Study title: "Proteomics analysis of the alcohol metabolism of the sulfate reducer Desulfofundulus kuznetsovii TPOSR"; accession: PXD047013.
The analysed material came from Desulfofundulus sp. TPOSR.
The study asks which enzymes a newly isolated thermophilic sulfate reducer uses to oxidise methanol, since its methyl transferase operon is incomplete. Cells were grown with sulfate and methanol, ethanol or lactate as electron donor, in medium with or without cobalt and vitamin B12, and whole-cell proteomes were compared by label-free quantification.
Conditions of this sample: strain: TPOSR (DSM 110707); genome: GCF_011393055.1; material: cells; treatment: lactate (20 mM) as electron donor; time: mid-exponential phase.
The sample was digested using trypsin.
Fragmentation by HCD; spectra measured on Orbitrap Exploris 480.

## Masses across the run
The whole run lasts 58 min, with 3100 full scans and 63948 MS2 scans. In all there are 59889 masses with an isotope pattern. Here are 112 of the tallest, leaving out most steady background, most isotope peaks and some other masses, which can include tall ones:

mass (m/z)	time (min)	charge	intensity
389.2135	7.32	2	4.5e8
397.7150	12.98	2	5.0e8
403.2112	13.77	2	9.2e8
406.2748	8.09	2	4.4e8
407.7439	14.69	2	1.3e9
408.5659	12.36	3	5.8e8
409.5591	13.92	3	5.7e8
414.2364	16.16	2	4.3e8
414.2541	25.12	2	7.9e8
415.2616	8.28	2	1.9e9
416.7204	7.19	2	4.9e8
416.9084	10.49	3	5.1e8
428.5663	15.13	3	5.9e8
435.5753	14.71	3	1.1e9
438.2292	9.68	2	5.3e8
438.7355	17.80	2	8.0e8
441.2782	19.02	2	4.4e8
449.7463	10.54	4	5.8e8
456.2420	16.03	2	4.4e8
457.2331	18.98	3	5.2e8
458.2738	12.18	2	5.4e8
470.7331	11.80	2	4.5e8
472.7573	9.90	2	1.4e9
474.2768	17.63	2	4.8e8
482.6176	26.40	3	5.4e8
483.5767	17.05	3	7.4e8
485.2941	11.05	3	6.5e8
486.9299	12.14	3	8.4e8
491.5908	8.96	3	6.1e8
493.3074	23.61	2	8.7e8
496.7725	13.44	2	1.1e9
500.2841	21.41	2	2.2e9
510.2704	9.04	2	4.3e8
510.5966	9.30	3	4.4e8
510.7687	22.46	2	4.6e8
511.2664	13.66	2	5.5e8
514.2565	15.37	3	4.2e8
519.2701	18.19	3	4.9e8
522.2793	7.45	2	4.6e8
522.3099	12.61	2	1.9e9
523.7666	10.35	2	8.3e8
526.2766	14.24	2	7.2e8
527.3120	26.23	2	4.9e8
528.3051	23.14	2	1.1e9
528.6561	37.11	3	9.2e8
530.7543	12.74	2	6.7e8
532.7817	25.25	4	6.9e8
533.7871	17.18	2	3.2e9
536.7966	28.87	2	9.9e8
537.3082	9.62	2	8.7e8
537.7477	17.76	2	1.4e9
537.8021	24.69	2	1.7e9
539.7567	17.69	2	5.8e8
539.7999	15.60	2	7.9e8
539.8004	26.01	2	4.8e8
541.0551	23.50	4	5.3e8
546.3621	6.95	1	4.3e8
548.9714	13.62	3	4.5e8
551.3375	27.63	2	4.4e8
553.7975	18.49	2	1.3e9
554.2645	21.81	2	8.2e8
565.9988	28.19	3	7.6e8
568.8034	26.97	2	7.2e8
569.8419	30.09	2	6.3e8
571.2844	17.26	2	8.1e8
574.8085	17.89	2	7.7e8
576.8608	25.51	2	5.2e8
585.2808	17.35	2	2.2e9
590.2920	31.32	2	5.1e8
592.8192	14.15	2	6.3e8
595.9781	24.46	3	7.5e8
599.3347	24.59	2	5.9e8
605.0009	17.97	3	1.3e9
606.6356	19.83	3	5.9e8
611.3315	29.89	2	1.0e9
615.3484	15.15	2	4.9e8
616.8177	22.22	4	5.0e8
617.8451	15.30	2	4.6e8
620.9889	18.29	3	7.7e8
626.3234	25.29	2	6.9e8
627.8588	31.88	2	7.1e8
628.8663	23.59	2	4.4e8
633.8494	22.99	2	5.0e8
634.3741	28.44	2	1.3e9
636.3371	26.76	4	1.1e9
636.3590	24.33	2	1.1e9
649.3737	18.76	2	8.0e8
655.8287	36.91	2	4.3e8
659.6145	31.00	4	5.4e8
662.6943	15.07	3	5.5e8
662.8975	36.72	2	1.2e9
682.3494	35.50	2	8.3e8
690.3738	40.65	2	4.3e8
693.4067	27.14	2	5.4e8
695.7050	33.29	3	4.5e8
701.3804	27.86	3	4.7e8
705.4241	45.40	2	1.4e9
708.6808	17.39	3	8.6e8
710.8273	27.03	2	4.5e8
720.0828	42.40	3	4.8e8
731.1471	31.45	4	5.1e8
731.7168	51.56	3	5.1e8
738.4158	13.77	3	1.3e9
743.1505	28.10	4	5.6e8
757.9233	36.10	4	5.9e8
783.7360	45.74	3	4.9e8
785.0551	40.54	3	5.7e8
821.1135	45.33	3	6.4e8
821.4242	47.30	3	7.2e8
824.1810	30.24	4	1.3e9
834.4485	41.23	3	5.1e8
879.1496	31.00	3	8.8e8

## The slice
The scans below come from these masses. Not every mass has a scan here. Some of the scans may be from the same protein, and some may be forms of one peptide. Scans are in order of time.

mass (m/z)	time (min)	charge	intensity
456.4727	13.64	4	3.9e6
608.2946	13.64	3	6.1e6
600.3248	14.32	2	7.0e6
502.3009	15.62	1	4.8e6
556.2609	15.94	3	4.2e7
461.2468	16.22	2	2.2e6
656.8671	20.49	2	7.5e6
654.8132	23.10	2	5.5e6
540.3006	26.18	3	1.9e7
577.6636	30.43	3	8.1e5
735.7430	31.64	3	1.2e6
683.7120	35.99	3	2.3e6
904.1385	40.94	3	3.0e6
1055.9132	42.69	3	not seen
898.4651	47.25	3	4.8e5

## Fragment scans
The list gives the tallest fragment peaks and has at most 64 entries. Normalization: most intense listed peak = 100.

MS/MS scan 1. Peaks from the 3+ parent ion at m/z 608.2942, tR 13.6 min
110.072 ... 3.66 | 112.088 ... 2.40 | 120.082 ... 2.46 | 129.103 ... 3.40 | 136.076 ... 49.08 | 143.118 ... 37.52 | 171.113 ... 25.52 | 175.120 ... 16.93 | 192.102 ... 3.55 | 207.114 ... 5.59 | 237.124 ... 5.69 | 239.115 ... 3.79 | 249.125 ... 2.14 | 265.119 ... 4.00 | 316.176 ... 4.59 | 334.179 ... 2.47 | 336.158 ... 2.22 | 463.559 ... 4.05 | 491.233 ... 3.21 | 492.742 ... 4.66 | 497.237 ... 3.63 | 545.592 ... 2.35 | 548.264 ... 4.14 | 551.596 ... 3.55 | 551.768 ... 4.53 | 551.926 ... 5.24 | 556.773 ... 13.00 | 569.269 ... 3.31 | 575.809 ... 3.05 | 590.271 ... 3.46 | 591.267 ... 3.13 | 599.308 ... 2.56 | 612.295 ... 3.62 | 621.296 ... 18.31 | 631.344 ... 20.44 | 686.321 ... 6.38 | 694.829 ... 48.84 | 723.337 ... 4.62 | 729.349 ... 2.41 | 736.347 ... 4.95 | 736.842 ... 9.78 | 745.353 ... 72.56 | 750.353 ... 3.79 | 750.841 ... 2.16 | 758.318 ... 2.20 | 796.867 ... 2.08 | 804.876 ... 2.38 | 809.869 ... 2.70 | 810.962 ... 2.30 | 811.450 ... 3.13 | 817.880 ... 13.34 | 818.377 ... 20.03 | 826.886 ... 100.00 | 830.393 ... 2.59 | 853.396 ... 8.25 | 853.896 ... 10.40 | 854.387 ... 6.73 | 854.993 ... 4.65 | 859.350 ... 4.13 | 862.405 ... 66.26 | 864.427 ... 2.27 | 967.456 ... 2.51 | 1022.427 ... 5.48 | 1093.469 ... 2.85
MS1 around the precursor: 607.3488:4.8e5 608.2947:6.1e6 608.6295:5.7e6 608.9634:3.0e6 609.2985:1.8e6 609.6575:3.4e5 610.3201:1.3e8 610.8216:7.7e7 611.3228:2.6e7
Annotation:
m/z 175.120: y(1) +R
m/z 631.344: y(4) +YHR
m/z 316.176: y(4) 2+
m/z 492.742: y(7) 2+ +HTD
m/z 556.773: y(8) 2+ +Q
m/z 621.296: y(9) 2+ +E
m/z 694.829: y(10) 2+ +F
m/z 745.353: y(11) 2+ +T
m/z 497.237: y(11) 3+
m/z 826.886: y(12) 2+ +Y
m/z 551.596: y(12) 3+
m/z 862.405: y(13) 2+ +A
m/z 171.113: b(2) +VA
m/z 334.179: b(3) +Y
m/z 729.349: y(5)-NH3
m/z 830.393: y(6)-NH3
m/z 967.456: y(7)-NH3
m/z 548.264: y(8)-NH3 2+
m/z 612.295: y(9)-H2O 2+
m/z 686.321: y(10)-NH3 2+
m/z 736.347: y(11)-H2O 2+
m/z 736.842: y(11)-NH3 2+
m/z 817.880: y(12)-H2O 2+
m/z 818.377: y(12)-NH3 2+
m/z 853.396: y(13)-H2O 2+
m/z 853.896: y(13)-NH3 2+
m/z 143.118: a(2)
m/z 237.124: int(YT-CO)
m/z 239.115: int(HT)
m/z 249.125: int(TF)
m/z 265.119: int(YT)
m/z 336.158: int(AYT)
m/z 110.072: H immonium
m/z 112.088: R-NH3 immonium
m/z 120.082: F immonium
m/z 136.076: Y immonium
m/z 551.926: y(12) 3+ iso1
Putative peptide: VAYTFEQHTDYHRR [firm, 99%]
Source protein: Glutamyl-tRNA(Gln) amidotransferase subunit A (gatA, A0A1M6ITT8, Desulfofundulus thermosubterraneus)

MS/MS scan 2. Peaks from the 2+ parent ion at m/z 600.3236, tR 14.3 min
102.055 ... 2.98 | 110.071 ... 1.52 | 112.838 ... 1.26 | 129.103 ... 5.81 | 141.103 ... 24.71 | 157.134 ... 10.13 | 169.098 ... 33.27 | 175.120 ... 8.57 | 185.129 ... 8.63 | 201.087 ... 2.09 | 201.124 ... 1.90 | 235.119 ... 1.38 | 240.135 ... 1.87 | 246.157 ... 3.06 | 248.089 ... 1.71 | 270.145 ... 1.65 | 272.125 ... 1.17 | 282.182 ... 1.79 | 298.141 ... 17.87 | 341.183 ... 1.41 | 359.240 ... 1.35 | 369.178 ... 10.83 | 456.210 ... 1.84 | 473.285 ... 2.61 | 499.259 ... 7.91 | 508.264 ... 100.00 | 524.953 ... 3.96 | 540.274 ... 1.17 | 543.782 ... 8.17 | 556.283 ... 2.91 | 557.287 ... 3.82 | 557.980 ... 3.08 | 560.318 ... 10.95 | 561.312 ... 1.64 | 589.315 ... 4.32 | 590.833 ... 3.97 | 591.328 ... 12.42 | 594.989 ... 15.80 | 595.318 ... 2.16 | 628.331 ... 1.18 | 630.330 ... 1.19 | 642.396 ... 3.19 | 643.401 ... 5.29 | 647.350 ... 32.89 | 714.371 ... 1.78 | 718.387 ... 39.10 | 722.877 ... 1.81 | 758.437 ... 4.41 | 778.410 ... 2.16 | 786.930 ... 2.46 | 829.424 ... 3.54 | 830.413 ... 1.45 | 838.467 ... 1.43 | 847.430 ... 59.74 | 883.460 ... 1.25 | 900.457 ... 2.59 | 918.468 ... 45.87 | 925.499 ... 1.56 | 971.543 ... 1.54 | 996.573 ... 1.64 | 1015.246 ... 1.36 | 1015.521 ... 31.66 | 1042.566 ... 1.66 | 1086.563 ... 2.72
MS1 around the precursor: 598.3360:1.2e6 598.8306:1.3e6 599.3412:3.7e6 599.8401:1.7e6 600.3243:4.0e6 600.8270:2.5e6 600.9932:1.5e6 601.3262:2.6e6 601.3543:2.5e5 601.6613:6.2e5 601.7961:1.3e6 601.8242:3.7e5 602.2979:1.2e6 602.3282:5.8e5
Annotation:
m/z 175.120: y(1) +R
m/z 246.157: y(2) +A
m/z 359.240: y(3) +L
m/z 473.285: y(4) +N
m/z 560.318: y(5) +S
m/z 647.350: y(6) +S
m/z 718.387: y(7) +A
m/z 847.430: y(8) +E
m/z 918.468: y(9) +A
m/z 1015.521: y(10) +P
m/z 508.264: y(10) 2+
m/z 1086.563: y(11) +A
m/z 543.782: y(11) 2+
m/z 185.129: b(2) +IA
m/z 282.182: b(3) +P
m/z 829.424: y(8)-H2O
m/z 900.457: y(9)-H2O
m/z 499.259: y(10)-H2O 2+
m/z 157.134: a(2)
m/z 141.103: int(AP-CO)
m/z 169.098: int(AP)
m/z 201.087: int(AE)
m/z 240.135: int(APA)
m/z 272.125: int(AEA)
m/z 298.141: int(PAE)
m/z 369.178: int(APAE)
m/z 456.210: int(PAEAS)
m/z 102.055: E immonium
Putative peptide: IAPAEASSNLAR [firm, 99%]
Source protein: Glutamyl-tRNA(Gln) amidotransferase subunit A (gatA, A0A1M6ITT8, Desulfofundulus thermosubterraneus)

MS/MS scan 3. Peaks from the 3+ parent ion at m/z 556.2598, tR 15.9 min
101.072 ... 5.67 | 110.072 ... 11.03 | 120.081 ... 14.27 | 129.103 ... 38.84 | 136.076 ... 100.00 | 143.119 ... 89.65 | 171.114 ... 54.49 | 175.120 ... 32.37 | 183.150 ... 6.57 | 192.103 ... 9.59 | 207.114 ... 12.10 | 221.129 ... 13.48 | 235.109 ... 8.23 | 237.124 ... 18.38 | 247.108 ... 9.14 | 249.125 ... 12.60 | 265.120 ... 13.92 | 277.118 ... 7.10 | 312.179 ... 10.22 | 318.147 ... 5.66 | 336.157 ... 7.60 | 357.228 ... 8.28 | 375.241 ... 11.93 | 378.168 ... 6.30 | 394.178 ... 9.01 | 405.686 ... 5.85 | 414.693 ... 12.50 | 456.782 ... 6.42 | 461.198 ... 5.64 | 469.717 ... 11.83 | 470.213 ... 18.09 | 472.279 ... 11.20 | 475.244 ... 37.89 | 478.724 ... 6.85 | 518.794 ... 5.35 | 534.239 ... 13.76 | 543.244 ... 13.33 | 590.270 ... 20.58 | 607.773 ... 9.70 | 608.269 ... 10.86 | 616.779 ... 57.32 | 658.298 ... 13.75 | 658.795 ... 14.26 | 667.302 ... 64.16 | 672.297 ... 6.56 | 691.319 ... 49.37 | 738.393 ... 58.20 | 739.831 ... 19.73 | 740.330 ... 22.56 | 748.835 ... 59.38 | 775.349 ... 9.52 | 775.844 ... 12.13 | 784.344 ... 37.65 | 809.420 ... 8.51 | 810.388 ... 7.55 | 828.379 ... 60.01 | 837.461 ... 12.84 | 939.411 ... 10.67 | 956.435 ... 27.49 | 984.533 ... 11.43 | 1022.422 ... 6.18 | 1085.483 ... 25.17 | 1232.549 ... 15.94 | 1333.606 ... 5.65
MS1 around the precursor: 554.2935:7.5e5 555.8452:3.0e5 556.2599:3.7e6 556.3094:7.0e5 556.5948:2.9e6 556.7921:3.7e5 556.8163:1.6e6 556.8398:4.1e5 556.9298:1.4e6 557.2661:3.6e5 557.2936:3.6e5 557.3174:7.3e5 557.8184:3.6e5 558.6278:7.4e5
Against scan 1, the neutral mass is about 156.10 Da lighter. The peaks in common include that scan's b(2) and y(1). Moved by the same mass, divided by the ion's charge: that scan's y(4) to 475.244 (y(3) here), y(7) 2+ to 414.693 (y(6) 2+ here), y(8) 2+ to 478.724 (y(7) 2+ here), y(9) 2+ to 543.244 (y(8) 2+ here), y(10) 2+ to 616.779 (y(9) 2+ here).
Annotation:
m/z 175.120: y(1) +R
m/z 312.179: y(2) +H
m/z 475.244: y(3) +Y
m/z 590.270: y(4) +D
m/z 691.319: y(5) +T
m/z 828.379: y(6) +H
m/z 414.693: y(6) 2+
m/z 956.435: y(7) +Q
m/z 478.724: y(7) 2+
m/z 1085.483: y(8) +E
m/z 543.244: y(8) 2+
m/z 1232.549: y(9) +F
m/z 616.779: y(9) 2+
m/z 1333.606: y(10) +T
m/z 667.302: y(10) 2+
m/z 748.835: y(11) 2+ +Y
m/z 171.114: b(2) +VA
m/z 405.686: y(6)-H2O 2+
m/z 939.411: y(7)-NH3
m/z 469.717: y(7)-H2O 2+
m/z 470.213: y(7)-NH3 2+
m/z 534.239: y(8)-H2O 2+
m/z 607.773: y(9)-H2O 2+
m/z 608.269: y(9)-NH3 2+
m/z 658.298: y(10)-H2O 2+
m/z 658.795: y(10)-NH3 2+
m/z 739.831: y(11)-H2O 2+
m/z 775.349: y(12)-H2O 2+
m/z 775.844: y(12)-NH3 2+
m/z 143.119: a(2)
m/z 207.114: int(AY-CO)
m/z 221.129: int(TF-CO)
m/z 235.109: int(AY)
m/z 237.124: int(YT-CO)
m/z 247.108: int(YT-H2O)
m/z 249.125: int(TF)
m/z 265.120: int(YT)
m/z 277.118: int(FE)
m/z 318.147: int(AYT-H2O)
m/z 336.157: int(AYT)
m/z 378.168: int(TFE)
m/z 101.072: Q immonium
m/z 110.072: H immonium
m/z 120.081: F immonium
m/z 136.076: Y immonium
m/z 740.330: y(11)-H2O 2+ iso1
Putative peptide: VAYTFEQHTDYHR [firm, 99%]
Source protein: Glutamyl-tRNA(Gln) amidotransferase subunit A (gatA, A0A1M6ITT8, Desulfofundulus thermosubterraneus)

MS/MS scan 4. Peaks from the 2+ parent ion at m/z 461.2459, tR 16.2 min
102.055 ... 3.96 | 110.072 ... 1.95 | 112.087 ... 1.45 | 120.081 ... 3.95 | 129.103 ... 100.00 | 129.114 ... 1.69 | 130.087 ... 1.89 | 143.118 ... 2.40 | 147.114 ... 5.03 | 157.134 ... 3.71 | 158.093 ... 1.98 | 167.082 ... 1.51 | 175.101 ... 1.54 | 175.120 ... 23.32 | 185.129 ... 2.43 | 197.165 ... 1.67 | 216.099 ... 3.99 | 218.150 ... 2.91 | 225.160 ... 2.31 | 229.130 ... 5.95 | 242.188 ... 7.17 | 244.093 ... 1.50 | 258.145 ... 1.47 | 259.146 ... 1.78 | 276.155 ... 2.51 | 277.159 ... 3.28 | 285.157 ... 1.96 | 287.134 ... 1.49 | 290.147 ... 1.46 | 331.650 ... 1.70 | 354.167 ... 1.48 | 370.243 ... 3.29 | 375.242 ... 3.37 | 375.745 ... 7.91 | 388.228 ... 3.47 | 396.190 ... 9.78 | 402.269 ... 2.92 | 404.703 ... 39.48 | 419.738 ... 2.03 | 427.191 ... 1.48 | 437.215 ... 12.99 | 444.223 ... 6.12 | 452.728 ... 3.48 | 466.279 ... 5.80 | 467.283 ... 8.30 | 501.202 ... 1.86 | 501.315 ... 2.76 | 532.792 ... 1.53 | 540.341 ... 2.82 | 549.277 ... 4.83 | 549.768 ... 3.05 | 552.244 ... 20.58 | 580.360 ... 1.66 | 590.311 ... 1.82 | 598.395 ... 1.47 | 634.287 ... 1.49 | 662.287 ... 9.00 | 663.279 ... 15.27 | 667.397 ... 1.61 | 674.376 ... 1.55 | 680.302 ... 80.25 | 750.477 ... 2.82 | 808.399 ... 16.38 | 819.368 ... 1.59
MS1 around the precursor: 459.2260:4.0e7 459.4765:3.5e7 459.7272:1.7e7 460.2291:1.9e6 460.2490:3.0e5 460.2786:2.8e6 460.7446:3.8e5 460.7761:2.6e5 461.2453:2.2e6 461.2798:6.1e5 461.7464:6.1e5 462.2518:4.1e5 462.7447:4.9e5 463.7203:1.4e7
Annotation:
m/z 175.120: y(1) +R
m/z 290.147: y(2) +D
m/z 437.215: y(3) +F
m/z 552.244: y(4) +D
m/z 680.302: y(5) +Q
m/z 808.399: y(6) +K
m/z 404.703: y(6) 2+
m/z 242.188: b(2) +IK
m/z 370.243: b(3) +Q
m/z 158.093: y(1)-NH3
m/z 662.287: y(5)-H2O
m/z 663.279: y(5)-NH3
m/z 331.650: y(5)-H2O 2+
m/z 396.190: y(6)-NH3 2+
m/z 225.160: b(2)-NH3
m/z 452.728: p-NH3 2+
m/z 216.099: int(QD-CO)
m/z 244.093: int(QD)
m/z 112.087: R-NH3 immonium
m/z 120.081: F immonium
m/z 129.114: R immonium
Putative peptide: IKQDFDR [firm, 99%]
Source protein: Glutamyl-tRNA(Gln) amidotransferase subunit A (gatA, A0A1M6ITT8, Desulfofundulus thermosubterraneus)

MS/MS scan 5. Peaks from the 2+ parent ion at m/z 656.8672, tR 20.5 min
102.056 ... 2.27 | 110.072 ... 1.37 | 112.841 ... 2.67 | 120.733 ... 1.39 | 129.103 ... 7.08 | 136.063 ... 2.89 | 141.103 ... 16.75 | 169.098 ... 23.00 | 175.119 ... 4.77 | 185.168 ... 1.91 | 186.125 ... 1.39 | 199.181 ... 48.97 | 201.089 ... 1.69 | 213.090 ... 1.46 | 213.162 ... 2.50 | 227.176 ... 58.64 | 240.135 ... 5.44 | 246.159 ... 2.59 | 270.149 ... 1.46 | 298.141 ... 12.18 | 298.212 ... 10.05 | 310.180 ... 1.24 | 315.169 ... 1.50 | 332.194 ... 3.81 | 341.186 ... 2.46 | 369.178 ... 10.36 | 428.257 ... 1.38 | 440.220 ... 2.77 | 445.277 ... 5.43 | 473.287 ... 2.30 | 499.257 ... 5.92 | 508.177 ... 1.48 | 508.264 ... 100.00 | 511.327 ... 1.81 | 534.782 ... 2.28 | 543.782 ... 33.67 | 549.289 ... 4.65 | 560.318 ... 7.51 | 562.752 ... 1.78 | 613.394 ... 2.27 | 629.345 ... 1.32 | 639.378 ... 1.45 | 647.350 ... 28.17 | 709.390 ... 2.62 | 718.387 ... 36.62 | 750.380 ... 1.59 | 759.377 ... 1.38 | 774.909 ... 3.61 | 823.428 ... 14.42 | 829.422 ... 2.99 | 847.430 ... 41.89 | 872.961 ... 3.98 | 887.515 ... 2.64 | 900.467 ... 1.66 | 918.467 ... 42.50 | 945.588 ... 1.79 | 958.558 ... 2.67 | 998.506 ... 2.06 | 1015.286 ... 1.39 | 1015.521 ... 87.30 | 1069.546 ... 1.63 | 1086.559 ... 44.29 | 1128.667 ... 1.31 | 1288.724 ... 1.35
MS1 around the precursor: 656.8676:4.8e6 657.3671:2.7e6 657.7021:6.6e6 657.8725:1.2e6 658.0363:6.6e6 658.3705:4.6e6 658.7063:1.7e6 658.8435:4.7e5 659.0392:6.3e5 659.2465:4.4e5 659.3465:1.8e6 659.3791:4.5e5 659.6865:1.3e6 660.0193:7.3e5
Compared with scan 2, the neutral mass is about 113.09 Da heavier. Shared peaks include that scan's y(6), y(7), y(8), y(9), y(10), y(10) 2+, y(11) and y(11) 2+. Moved by the same mass: scan 2's b(2) to 298.212 (b(3) here).
Annotation:
m/z 175.119: y(1) +R
m/z 246.159: y(2) +A
m/z 473.287: y(4) +NL
m/z 560.318: y(5) +S
m/z 647.350: y(6) +S
m/z 718.387: y(7) +A
m/z 847.430: y(8) +E
m/z 918.467: y(9) +A
m/z 1015.521: y(10) +P
m/z 508.264: y(10) 2+
m/z 1086.559: y(11) +A
m/z 543.782: y(11) 2+
m/z 227.176: b(2) +LI
m/z 298.212: b(3) +A
m/z 629.345: y(6)-H2O
m/z 829.422: y(8)-H2O
m/z 499.257: y(10)-H2O 2+
m/z 534.782: y(11)-H2O 2+
m/z 199.181: a(2)
m/z 141.103: int(AP-CO)
m/z 169.098: int(AP)
m/z 201.089: int(AE)
m/z 240.135: int(APA)
m/z 298.141: int(PAE)
m/z 315.169: int(SNL)
m/z 369.178: int(APAE)
m/z 102.056: E immonium
Putative peptide: LIAPAEASSNLAR [firm, 99%]
Source protein: Glutamyl-tRNA(Gln) amidotransferase subunit A (gatA, A0A1M6ITT8, Desulfofundulus thermosubterraneus)

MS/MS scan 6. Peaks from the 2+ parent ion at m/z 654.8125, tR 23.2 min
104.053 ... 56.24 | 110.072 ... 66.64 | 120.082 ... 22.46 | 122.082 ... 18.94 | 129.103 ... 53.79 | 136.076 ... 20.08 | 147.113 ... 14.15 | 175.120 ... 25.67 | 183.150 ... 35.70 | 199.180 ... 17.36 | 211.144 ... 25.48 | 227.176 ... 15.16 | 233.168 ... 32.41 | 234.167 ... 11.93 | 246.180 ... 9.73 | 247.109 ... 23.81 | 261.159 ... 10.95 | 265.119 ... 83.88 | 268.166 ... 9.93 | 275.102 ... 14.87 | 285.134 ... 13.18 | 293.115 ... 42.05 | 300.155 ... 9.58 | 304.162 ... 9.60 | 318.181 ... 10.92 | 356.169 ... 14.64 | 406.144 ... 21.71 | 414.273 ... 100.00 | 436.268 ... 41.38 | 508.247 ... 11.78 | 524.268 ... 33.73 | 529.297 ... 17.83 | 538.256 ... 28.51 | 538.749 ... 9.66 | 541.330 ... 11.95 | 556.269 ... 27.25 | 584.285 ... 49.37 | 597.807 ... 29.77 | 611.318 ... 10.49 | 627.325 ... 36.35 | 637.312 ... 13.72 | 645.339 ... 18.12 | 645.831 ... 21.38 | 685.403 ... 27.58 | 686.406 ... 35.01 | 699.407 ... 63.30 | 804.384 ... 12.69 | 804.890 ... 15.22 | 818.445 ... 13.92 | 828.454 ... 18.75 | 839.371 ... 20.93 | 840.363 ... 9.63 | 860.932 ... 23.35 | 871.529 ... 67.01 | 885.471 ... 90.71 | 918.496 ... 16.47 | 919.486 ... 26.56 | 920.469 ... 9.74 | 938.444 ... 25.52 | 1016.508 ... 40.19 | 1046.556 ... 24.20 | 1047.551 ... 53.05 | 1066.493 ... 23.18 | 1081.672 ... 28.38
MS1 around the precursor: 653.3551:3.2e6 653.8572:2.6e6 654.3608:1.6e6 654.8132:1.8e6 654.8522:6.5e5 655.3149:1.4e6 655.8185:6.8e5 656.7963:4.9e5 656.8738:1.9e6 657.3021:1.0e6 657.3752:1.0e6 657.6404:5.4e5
Annotation:
m/z 147.113: y(1) +K
m/z 246.180: y(2) +V
m/z 414.273: y(4) +PA
m/z 529.297: y(5) +D
m/z 699.407: y(7) +GI
m/z 828.454: y(8) +E
m/z 885.471: y(9) +G
m/z 1016.508: y(10) +M
m/z 293.115: b(2) +EY
m/z 129.103: y(1)-H2O
m/z 275.102: b(2)-H2O
m/z 406.144: b(3)-H2O
m/z 265.119: a(2)
m/z 268.166: int(PAV)
m/z 300.155: int(EGI)
m/z 104.053: M immonium
m/z 136.076: Y immonium
Putative peptide: EYMGEGIDPAVK [firm, 99%]
Source protein: Glutamyl-tRNA(Gln) amidotransferase subunit A (gatA, A0A1M6ITT8, Desulfofundulus thermosubterraneus)

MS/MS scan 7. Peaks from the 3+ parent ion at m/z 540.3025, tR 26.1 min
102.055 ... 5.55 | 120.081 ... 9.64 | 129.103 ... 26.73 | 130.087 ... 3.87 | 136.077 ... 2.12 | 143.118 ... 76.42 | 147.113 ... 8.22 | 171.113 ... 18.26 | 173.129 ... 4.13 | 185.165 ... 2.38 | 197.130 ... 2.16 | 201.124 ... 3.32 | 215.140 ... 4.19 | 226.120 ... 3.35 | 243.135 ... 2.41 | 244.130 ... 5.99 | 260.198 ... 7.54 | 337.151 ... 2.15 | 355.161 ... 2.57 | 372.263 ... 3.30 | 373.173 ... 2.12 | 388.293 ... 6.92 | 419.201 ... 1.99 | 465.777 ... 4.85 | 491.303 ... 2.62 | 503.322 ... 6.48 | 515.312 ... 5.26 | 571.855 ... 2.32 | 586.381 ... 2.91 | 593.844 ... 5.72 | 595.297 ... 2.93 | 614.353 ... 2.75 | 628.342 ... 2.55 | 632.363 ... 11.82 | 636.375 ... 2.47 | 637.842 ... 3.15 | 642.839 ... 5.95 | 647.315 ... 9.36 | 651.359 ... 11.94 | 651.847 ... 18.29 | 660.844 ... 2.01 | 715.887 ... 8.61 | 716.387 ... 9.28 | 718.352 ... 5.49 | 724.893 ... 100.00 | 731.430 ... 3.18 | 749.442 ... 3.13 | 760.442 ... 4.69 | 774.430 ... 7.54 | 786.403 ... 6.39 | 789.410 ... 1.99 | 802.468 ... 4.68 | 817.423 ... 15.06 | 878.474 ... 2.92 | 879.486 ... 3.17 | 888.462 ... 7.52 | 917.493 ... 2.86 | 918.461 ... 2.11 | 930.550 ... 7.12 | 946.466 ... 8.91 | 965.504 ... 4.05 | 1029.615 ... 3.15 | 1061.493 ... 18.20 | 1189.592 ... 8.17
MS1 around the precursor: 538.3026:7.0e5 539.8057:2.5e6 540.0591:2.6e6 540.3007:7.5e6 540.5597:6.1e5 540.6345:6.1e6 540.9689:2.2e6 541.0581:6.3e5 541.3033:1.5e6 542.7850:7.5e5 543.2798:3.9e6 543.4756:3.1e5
Annotation:
m/z 147.113: y(1) +K
m/z 260.198: y(2) +I
m/z 388.293: y(3) +K
m/z 503.322: y(4) +D
m/z 632.363: y(5) +E
m/z 731.430: y(6) +V
m/z 802.468: y(7) +A
m/z 917.493: y(8) +D
m/z 593.844: y(10) 2+ +RI
m/z 651.359: y(11) 2+ +D
m/z 724.893: y(12) 2+ +F
m/z 774.430: y(13) 2+ +V
m/z 171.113: b(2) +AV
m/z 817.423: b(7)
m/z 888.462: b(8) +A
m/z 129.103: y(1)-H2O
m/z 130.087: y(1)-NH3
m/z 614.353: y(5)-H2O
m/z 642.839: y(11)-NH3 2+
m/z 715.887: y(12)-H2O 2+
m/z 716.387: y(12)-NH3 2+
m/z 143.118: a(2)
m/z 244.130: int(DK)
m/z 355.161: int(EDK-H2O)
m/z 373.173: int(EDK)
m/z 102.055: E immonium
m/z 120.081: F immonium
Putative peptide: AVFDRIDAVEDKIK [firm, 99%]
Source protein: Glutamyl-tRNA(Gln) amidotransferase subunit A (gatA, A0A1M6ITT8, Desulfofundulus thermosubterraneus)

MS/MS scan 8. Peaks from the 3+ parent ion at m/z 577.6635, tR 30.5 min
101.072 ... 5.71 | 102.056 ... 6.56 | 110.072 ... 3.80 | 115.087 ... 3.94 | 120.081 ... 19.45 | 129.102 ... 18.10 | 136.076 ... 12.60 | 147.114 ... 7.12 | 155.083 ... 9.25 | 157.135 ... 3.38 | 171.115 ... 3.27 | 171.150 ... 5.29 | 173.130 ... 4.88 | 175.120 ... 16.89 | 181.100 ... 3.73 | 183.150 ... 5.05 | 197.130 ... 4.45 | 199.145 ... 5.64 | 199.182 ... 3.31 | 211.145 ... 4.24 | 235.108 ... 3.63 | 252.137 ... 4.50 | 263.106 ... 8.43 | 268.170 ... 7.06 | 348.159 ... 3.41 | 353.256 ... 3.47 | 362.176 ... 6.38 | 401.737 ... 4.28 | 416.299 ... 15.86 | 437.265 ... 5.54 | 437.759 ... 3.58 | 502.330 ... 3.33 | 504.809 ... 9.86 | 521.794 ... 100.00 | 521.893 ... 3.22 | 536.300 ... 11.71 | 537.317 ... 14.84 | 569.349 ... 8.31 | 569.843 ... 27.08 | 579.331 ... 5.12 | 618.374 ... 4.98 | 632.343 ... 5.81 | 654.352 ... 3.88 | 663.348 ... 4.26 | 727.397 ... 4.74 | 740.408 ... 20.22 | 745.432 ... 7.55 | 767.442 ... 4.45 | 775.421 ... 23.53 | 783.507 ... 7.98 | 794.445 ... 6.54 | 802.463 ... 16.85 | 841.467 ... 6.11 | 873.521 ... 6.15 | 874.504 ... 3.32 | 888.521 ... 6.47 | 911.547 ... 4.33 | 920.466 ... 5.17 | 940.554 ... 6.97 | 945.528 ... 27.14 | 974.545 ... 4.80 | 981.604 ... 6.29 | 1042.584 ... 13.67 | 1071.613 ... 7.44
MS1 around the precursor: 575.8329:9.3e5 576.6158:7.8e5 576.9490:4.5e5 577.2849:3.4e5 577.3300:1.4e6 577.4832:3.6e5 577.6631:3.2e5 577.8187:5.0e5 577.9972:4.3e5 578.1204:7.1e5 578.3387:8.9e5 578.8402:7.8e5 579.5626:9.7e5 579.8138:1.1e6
Annotation:
m/z 175.120: y(1) +R
m/z 618.374: y(5)
m/z 802.463: y(7) +PS
m/z 401.737: y(7) 2+
m/z 974.545: y(9) +TA
m/z 1071.613: y(10) +P
m/z 536.300: y(10) 2+
m/z 263.106: b(2) +FD
m/z 362.176: b(3) +V
m/z 235.108: a(2)
m/z 120.081: F immonium
Putative peptide: FDVLLAPTAPSPAFKR selected as M+1 [good, 85%]
Source protein: Glutamyl-tRNA(Gln) amidotransferase subunit A (gatA, A0A1M6ITT8, Desulfofundulus thermosubterraneus)

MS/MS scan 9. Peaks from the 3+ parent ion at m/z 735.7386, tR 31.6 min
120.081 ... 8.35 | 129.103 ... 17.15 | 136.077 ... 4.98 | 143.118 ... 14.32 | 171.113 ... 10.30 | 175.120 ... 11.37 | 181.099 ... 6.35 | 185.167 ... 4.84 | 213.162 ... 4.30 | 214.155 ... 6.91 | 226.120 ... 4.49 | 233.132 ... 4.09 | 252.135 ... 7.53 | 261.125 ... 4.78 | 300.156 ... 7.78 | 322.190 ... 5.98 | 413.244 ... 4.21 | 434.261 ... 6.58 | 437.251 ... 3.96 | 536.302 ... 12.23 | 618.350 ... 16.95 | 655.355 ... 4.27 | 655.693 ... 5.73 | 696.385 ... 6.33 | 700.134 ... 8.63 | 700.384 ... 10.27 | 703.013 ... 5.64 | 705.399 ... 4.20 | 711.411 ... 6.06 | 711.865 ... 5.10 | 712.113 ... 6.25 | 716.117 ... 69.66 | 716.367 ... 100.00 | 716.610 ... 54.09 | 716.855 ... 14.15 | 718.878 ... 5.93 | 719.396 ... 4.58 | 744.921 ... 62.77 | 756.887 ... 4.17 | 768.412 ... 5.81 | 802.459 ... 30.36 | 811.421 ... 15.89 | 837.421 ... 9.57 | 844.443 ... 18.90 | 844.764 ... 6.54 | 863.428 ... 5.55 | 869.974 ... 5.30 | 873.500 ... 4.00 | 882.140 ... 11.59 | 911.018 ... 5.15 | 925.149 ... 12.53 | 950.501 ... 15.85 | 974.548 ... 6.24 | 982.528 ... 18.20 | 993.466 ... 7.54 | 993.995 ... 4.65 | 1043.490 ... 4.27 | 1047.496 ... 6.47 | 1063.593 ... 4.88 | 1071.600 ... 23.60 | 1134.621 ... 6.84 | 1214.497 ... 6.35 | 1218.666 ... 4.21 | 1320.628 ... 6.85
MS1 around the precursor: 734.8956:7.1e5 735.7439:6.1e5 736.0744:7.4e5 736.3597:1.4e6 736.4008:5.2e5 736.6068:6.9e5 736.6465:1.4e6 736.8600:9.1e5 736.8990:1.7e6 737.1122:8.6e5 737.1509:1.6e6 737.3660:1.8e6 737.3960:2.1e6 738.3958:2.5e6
Annotation:
m/z 175.120: y(1) +R
m/z 705.399: y(6)
m/z 802.459: y(7) +P
m/z 873.500: y(8) +A
m/z 437.251: y(8) 2+
m/z 974.548: y(9) +T
m/z 1071.600: y(10) +P
m/z 536.302: y(10) 2+
m/z 837.421: b(7)
m/z 950.501: b(8) +L
m/z 1063.593: b(9) +L
m/z 1134.621: b(10) +A
m/z 120.081: F immonium
Putative peptide: AFEKFDVLLAPTAPSPAFKR [good, 90%]
Source protein: Glutamyl-tRNA(Gln) amidotransferase subunit A (gatA, A0A1M6ITT8, Desulfofundulus thermosubterraneus)

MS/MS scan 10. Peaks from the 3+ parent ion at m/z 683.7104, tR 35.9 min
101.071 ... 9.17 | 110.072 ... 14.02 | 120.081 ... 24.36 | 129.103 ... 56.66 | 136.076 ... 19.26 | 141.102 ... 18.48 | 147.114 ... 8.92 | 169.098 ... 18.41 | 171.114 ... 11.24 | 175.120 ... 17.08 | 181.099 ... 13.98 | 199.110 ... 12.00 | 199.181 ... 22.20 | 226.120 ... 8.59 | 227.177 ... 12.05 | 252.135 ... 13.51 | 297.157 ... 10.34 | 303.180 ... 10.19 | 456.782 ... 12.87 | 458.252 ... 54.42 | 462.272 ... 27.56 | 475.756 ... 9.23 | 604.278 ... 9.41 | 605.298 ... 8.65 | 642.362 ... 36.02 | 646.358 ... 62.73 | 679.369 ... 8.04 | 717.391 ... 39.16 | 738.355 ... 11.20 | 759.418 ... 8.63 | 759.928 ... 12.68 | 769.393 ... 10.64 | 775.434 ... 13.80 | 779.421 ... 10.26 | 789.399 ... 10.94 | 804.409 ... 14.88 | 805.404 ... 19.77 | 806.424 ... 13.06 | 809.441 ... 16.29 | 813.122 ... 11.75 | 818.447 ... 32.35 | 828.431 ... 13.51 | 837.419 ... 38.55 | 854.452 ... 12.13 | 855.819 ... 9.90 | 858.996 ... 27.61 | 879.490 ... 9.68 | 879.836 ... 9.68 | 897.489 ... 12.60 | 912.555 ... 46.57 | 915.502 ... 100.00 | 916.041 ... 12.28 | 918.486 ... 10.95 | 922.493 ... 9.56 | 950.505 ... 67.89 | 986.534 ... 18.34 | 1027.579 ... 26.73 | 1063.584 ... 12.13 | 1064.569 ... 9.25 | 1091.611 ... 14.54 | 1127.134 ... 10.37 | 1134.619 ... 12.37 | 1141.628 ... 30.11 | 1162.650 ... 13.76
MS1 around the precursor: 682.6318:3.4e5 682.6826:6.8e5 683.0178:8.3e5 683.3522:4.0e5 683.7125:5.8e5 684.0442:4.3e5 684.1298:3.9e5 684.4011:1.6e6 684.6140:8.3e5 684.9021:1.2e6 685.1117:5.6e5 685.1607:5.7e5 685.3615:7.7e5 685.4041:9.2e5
Relative to scan 9, the neutral mass is about 156.08 Da lighter. Recurring here: that scan's b(7), b(8), b(9) and b(10). Shifted by that mass, divided by the ion's charge: that scan's y(9) to 818.447 (y(8) here), y(10) to 915.502 (y(9) here), y(10) 2+ to 458.252 (y(9) 2+ here).
Annotation:
m/z 147.114: y(1) +K
m/z 462.272: y(4) +PAF
m/z 646.358: y(6) +PS
m/z 717.391: y(7) +A
m/z 818.447: y(8) +T
m/z 915.502: y(9) +P
m/z 458.252: y(9) 2+
m/z 986.534: y(10) +A
m/z 738.355: b(6)
m/z 837.419: b(7) +V
m/z 950.505: b(8) +L
m/z 475.756: b(8) 2+
m/z 1063.584: b(9) +L
m/z 1134.619: b(10) +A
m/z 129.103: y(1)-H2O
m/z 897.489: y(9)-H2O
m/z 141.102: int(AP-CO)
m/z 169.098: int(AP)
m/z 171.114: int(PT-CO)
m/z 181.099: int(PT-H2O)
m/z 199.110: int(PT)
m/z 199.181: int(LL-CO)
m/z 227.177: int(LL)
m/z 120.081: F immonium
Putative peptide: AFEKFDVLLAPTAPSPAFK [firm, 99%]
Source protein: Glutamyl-tRNA(Gln) amidotransferase subunit A (gatA, A0A1M6ITT8, Desulfofundulus thermosubterraneus)

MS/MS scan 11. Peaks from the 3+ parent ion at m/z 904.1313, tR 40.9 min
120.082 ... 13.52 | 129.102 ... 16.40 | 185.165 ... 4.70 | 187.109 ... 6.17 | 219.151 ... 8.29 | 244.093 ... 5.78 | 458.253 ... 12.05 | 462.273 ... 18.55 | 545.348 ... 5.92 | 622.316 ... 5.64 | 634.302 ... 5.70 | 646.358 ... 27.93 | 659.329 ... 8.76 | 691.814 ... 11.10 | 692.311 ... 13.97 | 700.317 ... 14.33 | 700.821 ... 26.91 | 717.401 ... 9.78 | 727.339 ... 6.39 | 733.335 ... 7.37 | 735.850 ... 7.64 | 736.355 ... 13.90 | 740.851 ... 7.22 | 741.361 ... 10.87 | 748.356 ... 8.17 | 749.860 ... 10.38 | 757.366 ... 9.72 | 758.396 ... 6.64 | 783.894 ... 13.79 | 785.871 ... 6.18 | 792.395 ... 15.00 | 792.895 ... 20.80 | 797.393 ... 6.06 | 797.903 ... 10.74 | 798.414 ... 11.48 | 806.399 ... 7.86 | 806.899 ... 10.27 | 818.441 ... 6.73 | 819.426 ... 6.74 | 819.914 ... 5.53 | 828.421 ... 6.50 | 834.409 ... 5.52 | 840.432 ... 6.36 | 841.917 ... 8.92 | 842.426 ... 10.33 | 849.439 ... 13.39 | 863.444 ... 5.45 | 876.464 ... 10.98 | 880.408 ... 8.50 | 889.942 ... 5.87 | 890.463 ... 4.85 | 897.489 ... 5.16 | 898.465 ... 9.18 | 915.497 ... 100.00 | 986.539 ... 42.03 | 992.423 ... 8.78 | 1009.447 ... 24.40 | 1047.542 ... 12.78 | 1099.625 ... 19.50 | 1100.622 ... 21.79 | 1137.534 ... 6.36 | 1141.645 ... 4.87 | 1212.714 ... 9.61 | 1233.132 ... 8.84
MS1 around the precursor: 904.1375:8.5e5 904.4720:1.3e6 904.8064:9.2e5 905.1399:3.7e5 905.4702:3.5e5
Against scan 10, the neutral mass is about 661.26 Da heavier. The peaks in common include scan 10's y(4), y(6), y(7), y(8), y(9), y(9) 2+ and y(10). Moved by the same mass, divided by the ion's charge: that scan's b(8) 2+ to 806.399 (b(13) 2+ here).
Annotation:
m/z 462.273: y(4)
m/z 646.358: y(6) +PS
m/z 717.401: y(7) +A
m/z 818.441: y(8) +T
m/z 915.497: y(9) +P
m/z 458.253: y(9) 2+
m/z 986.539: y(10) +A
m/z 1099.625: y(11) +L
m/z 1212.714: y(12) +L
m/z 244.093: b(2) +QD
m/z 733.335: b(6)
m/z 880.408: b(7) +F
m/z 1009.447: b(8) +E
m/z 1137.534: b(9) +K
m/z 700.317: b(11) 2+ +FD
m/z 749.860: b(12) 2+ +V
m/z 806.399: b(13) 2+ +L
m/z 898.465: b(15) 2+ +LA
m/z 129.102: y(1)-H2O
m/z 897.489: y(9)-H2O
m/z 992.423: b(8)-NH3
m/z 634.302: b(10)-NH3 2+
m/z 691.814: b(11)-NH3 2+
m/z 740.851: b(12)-H2O 2+
m/z 797.393: b(13)-H2O 2+
m/z 889.942: b(15)-NH3 2+
m/z 120.082: F immonium
m/z 692.311: b(11)-NH3 2+ iso1
m/z 806.899: b(13) 2+ iso1
m/z 1100.622: y(11) iso1
Putative peptide: QDFDRAFEKFDVLLAPTAPSPAFK [good, 90%]
Source protein: Glutamyl-tRNA(Gln) amidotransferase subunit A (gatA, A0A1M6ITT8, Desulfofundulus thermosubterraneus)

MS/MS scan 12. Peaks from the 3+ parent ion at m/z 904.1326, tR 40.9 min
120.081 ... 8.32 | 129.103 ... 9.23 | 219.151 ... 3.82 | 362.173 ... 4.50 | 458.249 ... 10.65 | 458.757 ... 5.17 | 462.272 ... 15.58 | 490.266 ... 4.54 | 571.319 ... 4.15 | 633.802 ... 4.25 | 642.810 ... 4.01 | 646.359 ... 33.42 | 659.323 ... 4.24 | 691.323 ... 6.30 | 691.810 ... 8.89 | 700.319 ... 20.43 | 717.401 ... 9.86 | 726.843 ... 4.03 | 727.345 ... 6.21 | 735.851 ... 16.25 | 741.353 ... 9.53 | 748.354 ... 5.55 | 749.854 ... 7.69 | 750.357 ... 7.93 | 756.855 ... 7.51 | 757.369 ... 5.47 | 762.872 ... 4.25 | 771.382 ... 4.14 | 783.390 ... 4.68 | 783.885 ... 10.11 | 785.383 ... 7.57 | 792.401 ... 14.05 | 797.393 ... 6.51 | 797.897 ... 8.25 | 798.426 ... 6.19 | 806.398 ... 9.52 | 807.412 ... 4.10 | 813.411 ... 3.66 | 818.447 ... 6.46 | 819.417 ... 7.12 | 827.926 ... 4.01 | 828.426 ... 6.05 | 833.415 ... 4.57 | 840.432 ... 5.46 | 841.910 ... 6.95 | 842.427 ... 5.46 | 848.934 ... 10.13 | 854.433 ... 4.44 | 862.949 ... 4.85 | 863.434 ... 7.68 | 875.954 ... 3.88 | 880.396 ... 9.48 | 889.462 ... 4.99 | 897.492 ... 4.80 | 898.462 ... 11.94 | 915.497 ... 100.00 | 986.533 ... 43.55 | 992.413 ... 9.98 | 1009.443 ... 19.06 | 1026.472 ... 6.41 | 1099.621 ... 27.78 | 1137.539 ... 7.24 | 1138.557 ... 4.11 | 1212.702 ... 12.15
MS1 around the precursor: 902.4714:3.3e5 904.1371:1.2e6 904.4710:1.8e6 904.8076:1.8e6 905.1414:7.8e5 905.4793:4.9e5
The same precursor as scan 11 and at about the same time. Shared peaks include that scan's y(6), y(7), y(8), y(9), y(9) 2+, y(10), y(11) and y(12).
Annotation:
m/z 462.272: y(4)
m/z 646.359: y(6) +PS
m/z 717.401: y(7) +A
m/z 818.447: y(8) +T
m/z 915.497: y(9) +P
m/z 458.249: y(9) 2+
m/z 986.533: y(10) +A
m/z 1099.621: y(11) +L
m/z 1212.702: y(12) +L
m/z 880.396: b(7)
m/z 1009.443: b(8) +E
m/z 1137.539: b(9) +K
m/z 642.810: b(10) 2+ +F
m/z 700.319: b(11) 2+ +D
m/z 749.854: b(12) 2+ +V
m/z 806.398: b(13) 2+ +L
m/z 862.949: b(14) 2+ +L
m/z 898.462: b(15) 2+ +A
m/z 129.103: y(1)-H2O
m/z 897.492: y(9)-H2O
m/z 992.413: b(8)-NH3
m/z 633.802: b(10)-H2O 2+
m/z 691.323: b(11)-H2O 2+
m/z 691.810: b(11)-NH3 2+
m/z 741.353: b(12)-NH3 2+
m/z 797.393: b(13)-H2O 2+
m/z 797.897: b(13)-NH3 2+
m/z 854.433: b(14)-NH3 2+
m/z 889.462: b(15)-H2O 2+
m/z 362.173: int(FDV)
m/z 490.266: int(KFDV)
m/z 120.081: F immonium
m/z 750.357: b(12) 2+ iso1
Putative peptide: QDFDRAFEKFDVLLAPTAPSPAFK [good, 90%]
Source protein: Glutamyl-tRNA(Gln) amidotransferase subunit A (gatA, A0A1M6ITT8, Desulfofundulus thermosubterraneus)

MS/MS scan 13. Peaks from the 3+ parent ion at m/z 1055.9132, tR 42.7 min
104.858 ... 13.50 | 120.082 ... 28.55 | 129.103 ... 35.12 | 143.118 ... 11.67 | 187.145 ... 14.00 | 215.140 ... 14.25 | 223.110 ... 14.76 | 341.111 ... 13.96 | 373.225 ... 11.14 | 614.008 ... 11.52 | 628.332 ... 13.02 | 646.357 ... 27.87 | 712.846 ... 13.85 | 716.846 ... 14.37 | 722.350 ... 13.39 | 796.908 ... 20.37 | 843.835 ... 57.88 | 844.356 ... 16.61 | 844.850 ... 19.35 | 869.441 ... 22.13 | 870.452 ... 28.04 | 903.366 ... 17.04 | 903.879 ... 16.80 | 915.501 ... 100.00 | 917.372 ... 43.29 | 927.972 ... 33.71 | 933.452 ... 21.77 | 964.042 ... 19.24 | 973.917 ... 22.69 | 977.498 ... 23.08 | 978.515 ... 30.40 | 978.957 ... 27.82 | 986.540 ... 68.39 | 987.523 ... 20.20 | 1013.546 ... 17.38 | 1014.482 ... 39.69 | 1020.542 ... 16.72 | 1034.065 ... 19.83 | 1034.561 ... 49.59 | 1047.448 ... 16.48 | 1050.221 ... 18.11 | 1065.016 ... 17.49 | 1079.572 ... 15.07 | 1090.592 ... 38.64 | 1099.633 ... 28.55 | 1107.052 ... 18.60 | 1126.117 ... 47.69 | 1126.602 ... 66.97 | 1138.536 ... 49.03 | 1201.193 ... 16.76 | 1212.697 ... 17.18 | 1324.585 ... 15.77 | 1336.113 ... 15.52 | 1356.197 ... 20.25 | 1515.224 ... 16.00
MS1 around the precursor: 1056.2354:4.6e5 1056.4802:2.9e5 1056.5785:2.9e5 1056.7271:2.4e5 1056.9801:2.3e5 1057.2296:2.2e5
Relative to scan 12, this peptide measures about 455.34 Da heavier. The peaks in common include scan 12's y(6), y(9), y(10), y(11) and y(12). Shifted by that mass, divided by the ion's charge: that scan's b(11) 2+ to 927.972 (b(15) 2+ here), b(13) 2+ to 1034.065 (b(17) 2+ here), b(15) 2+ to 1126.117 (b(19) 2+ here).
Annotation:
m/z 646.357: y(6)
m/z 915.501: y(9) +PTA
m/z 986.540: y(10) +A
m/z 1099.633: y(11) +L
m/z 1212.697: y(12) +L
m/z 215.140: b(2) +TL
m/z 870.452: b(14) 2+
m/z 927.972: b(15) 2+ +D
m/z 977.498: b(16) 2+ +V
m/z 1034.065: b(17) 2+ +L
m/z 1090.592: b(18) 2+ +L
m/z 1126.117: b(19) 2+ +A
m/z 129.103: y(1)-H2O
m/z 187.145: a(2)
m/z 1050.221: p-NH3 3+
m/z 120.082: F immonium
Putative peptide: TLIKQDFDRAFEKFDVLLAPTAPSPAFK [good, 90%]
Source protein: Glutamyl-tRNA(Gln) amidotransferase subunit A (gatA, A0A1M6ITT8, Desulfofundulus thermosubterraneus)

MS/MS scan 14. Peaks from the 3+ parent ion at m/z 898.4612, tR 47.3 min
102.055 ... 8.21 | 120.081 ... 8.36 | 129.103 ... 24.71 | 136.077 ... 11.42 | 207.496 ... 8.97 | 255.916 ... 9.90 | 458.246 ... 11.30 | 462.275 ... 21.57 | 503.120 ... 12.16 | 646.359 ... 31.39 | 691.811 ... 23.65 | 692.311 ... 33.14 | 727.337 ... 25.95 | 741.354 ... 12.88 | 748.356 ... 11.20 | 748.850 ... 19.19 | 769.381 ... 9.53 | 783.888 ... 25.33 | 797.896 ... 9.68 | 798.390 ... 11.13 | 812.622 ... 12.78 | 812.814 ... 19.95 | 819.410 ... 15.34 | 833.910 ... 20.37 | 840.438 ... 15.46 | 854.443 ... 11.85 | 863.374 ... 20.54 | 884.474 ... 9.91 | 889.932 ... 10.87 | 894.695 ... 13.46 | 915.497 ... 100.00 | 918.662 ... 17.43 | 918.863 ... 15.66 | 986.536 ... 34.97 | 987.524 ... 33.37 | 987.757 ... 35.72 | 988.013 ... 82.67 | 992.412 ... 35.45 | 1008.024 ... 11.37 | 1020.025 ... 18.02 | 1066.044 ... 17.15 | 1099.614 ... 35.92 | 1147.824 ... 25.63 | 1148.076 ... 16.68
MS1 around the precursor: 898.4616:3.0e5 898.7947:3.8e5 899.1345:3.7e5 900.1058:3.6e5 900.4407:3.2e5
Relative to scan 11, this peptide measures about 17.01 Da lighter. Shared peaks include scan 11's y(4), y(6), y(9), y(9) 2+, y(10) and y(11). Shifted by that mass, divided by the ion's charge: scan 11's b(11) 2+ to 691.811.
Annotation:
m/z 462.275: y(4)
m/z 646.359: y(6) +PS
m/z 915.497: y(9) +PTA
m/z 458.246: y(9) 2+
m/z 986.536: y(10) +A
m/z 1099.614: y(11) +L
m/z 863.374: b(7)
m/z 992.412: b(8) +E
m/z 691.811: b(11) 2+ +KFD
m/z 889.932: b(15) 2+
m/z 129.103: y(1)-H2O
m/z 102.055: E immonium
m/z 120.081: F immonium
m/z 692.311: b(11) 2+ iso1
Putative peptide: [-17.0265]-QDFDRAFEKFDVLLAPTAPSPAFK [good, 90%]
Source protein: Glutamyl-tRNA(Gln) amidotransferase subunit A (gatA, A0A1M6ITT8, Desulfofundulus thermosubterraneus)

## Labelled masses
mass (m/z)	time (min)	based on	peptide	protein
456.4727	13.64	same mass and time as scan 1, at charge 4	VAYTFEQHTDYHRR	gatA
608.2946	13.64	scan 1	VAYTFEQHTDYHRR	gatA
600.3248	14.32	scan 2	IAPAEASSNLAR	gatA
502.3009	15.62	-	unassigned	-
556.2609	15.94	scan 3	VAYTFEQHTDYHR	gatA
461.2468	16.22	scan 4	IKQDFDR	gatA
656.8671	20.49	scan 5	LIAPAEASSNLAR	gatA
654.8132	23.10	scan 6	EYMGEGIDPAVK	gatA
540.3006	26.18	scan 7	AVFDRIDAVEDKIK	gatA
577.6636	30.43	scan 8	FDVLLAPTAPSPAFKR selected as M+1	gatA
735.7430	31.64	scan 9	AFEKFDVLLAPTAPSPAFKR	gatA
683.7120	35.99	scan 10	AFEKFDVLLAPTAPSPAFK	gatA
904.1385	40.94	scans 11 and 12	QDFDRAFEKFDVLLAPTAPSPAFK	gatA
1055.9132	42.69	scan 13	TLIKQDFDRAFEKFDVLLAPTAPSPAFK	gatA
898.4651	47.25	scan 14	[-17.0265]-QDFDRAFEKFDVLLAPTAPSPAFK	gatA

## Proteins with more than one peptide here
- Scans 1, 2, 3, 4, 5, 6, 7, 8, 9, 10, 11, 12, 13 and 14: 12 peptides of Glutamyl-tRNA(Gln) amidotransferase subunit A (gatA, A0A1M6ITT8, Desulfofundulus thermosubterraneus). These scans cover residues 29-42, 267-278, 312-324, 384-412 and 469-482 of its 486 residues.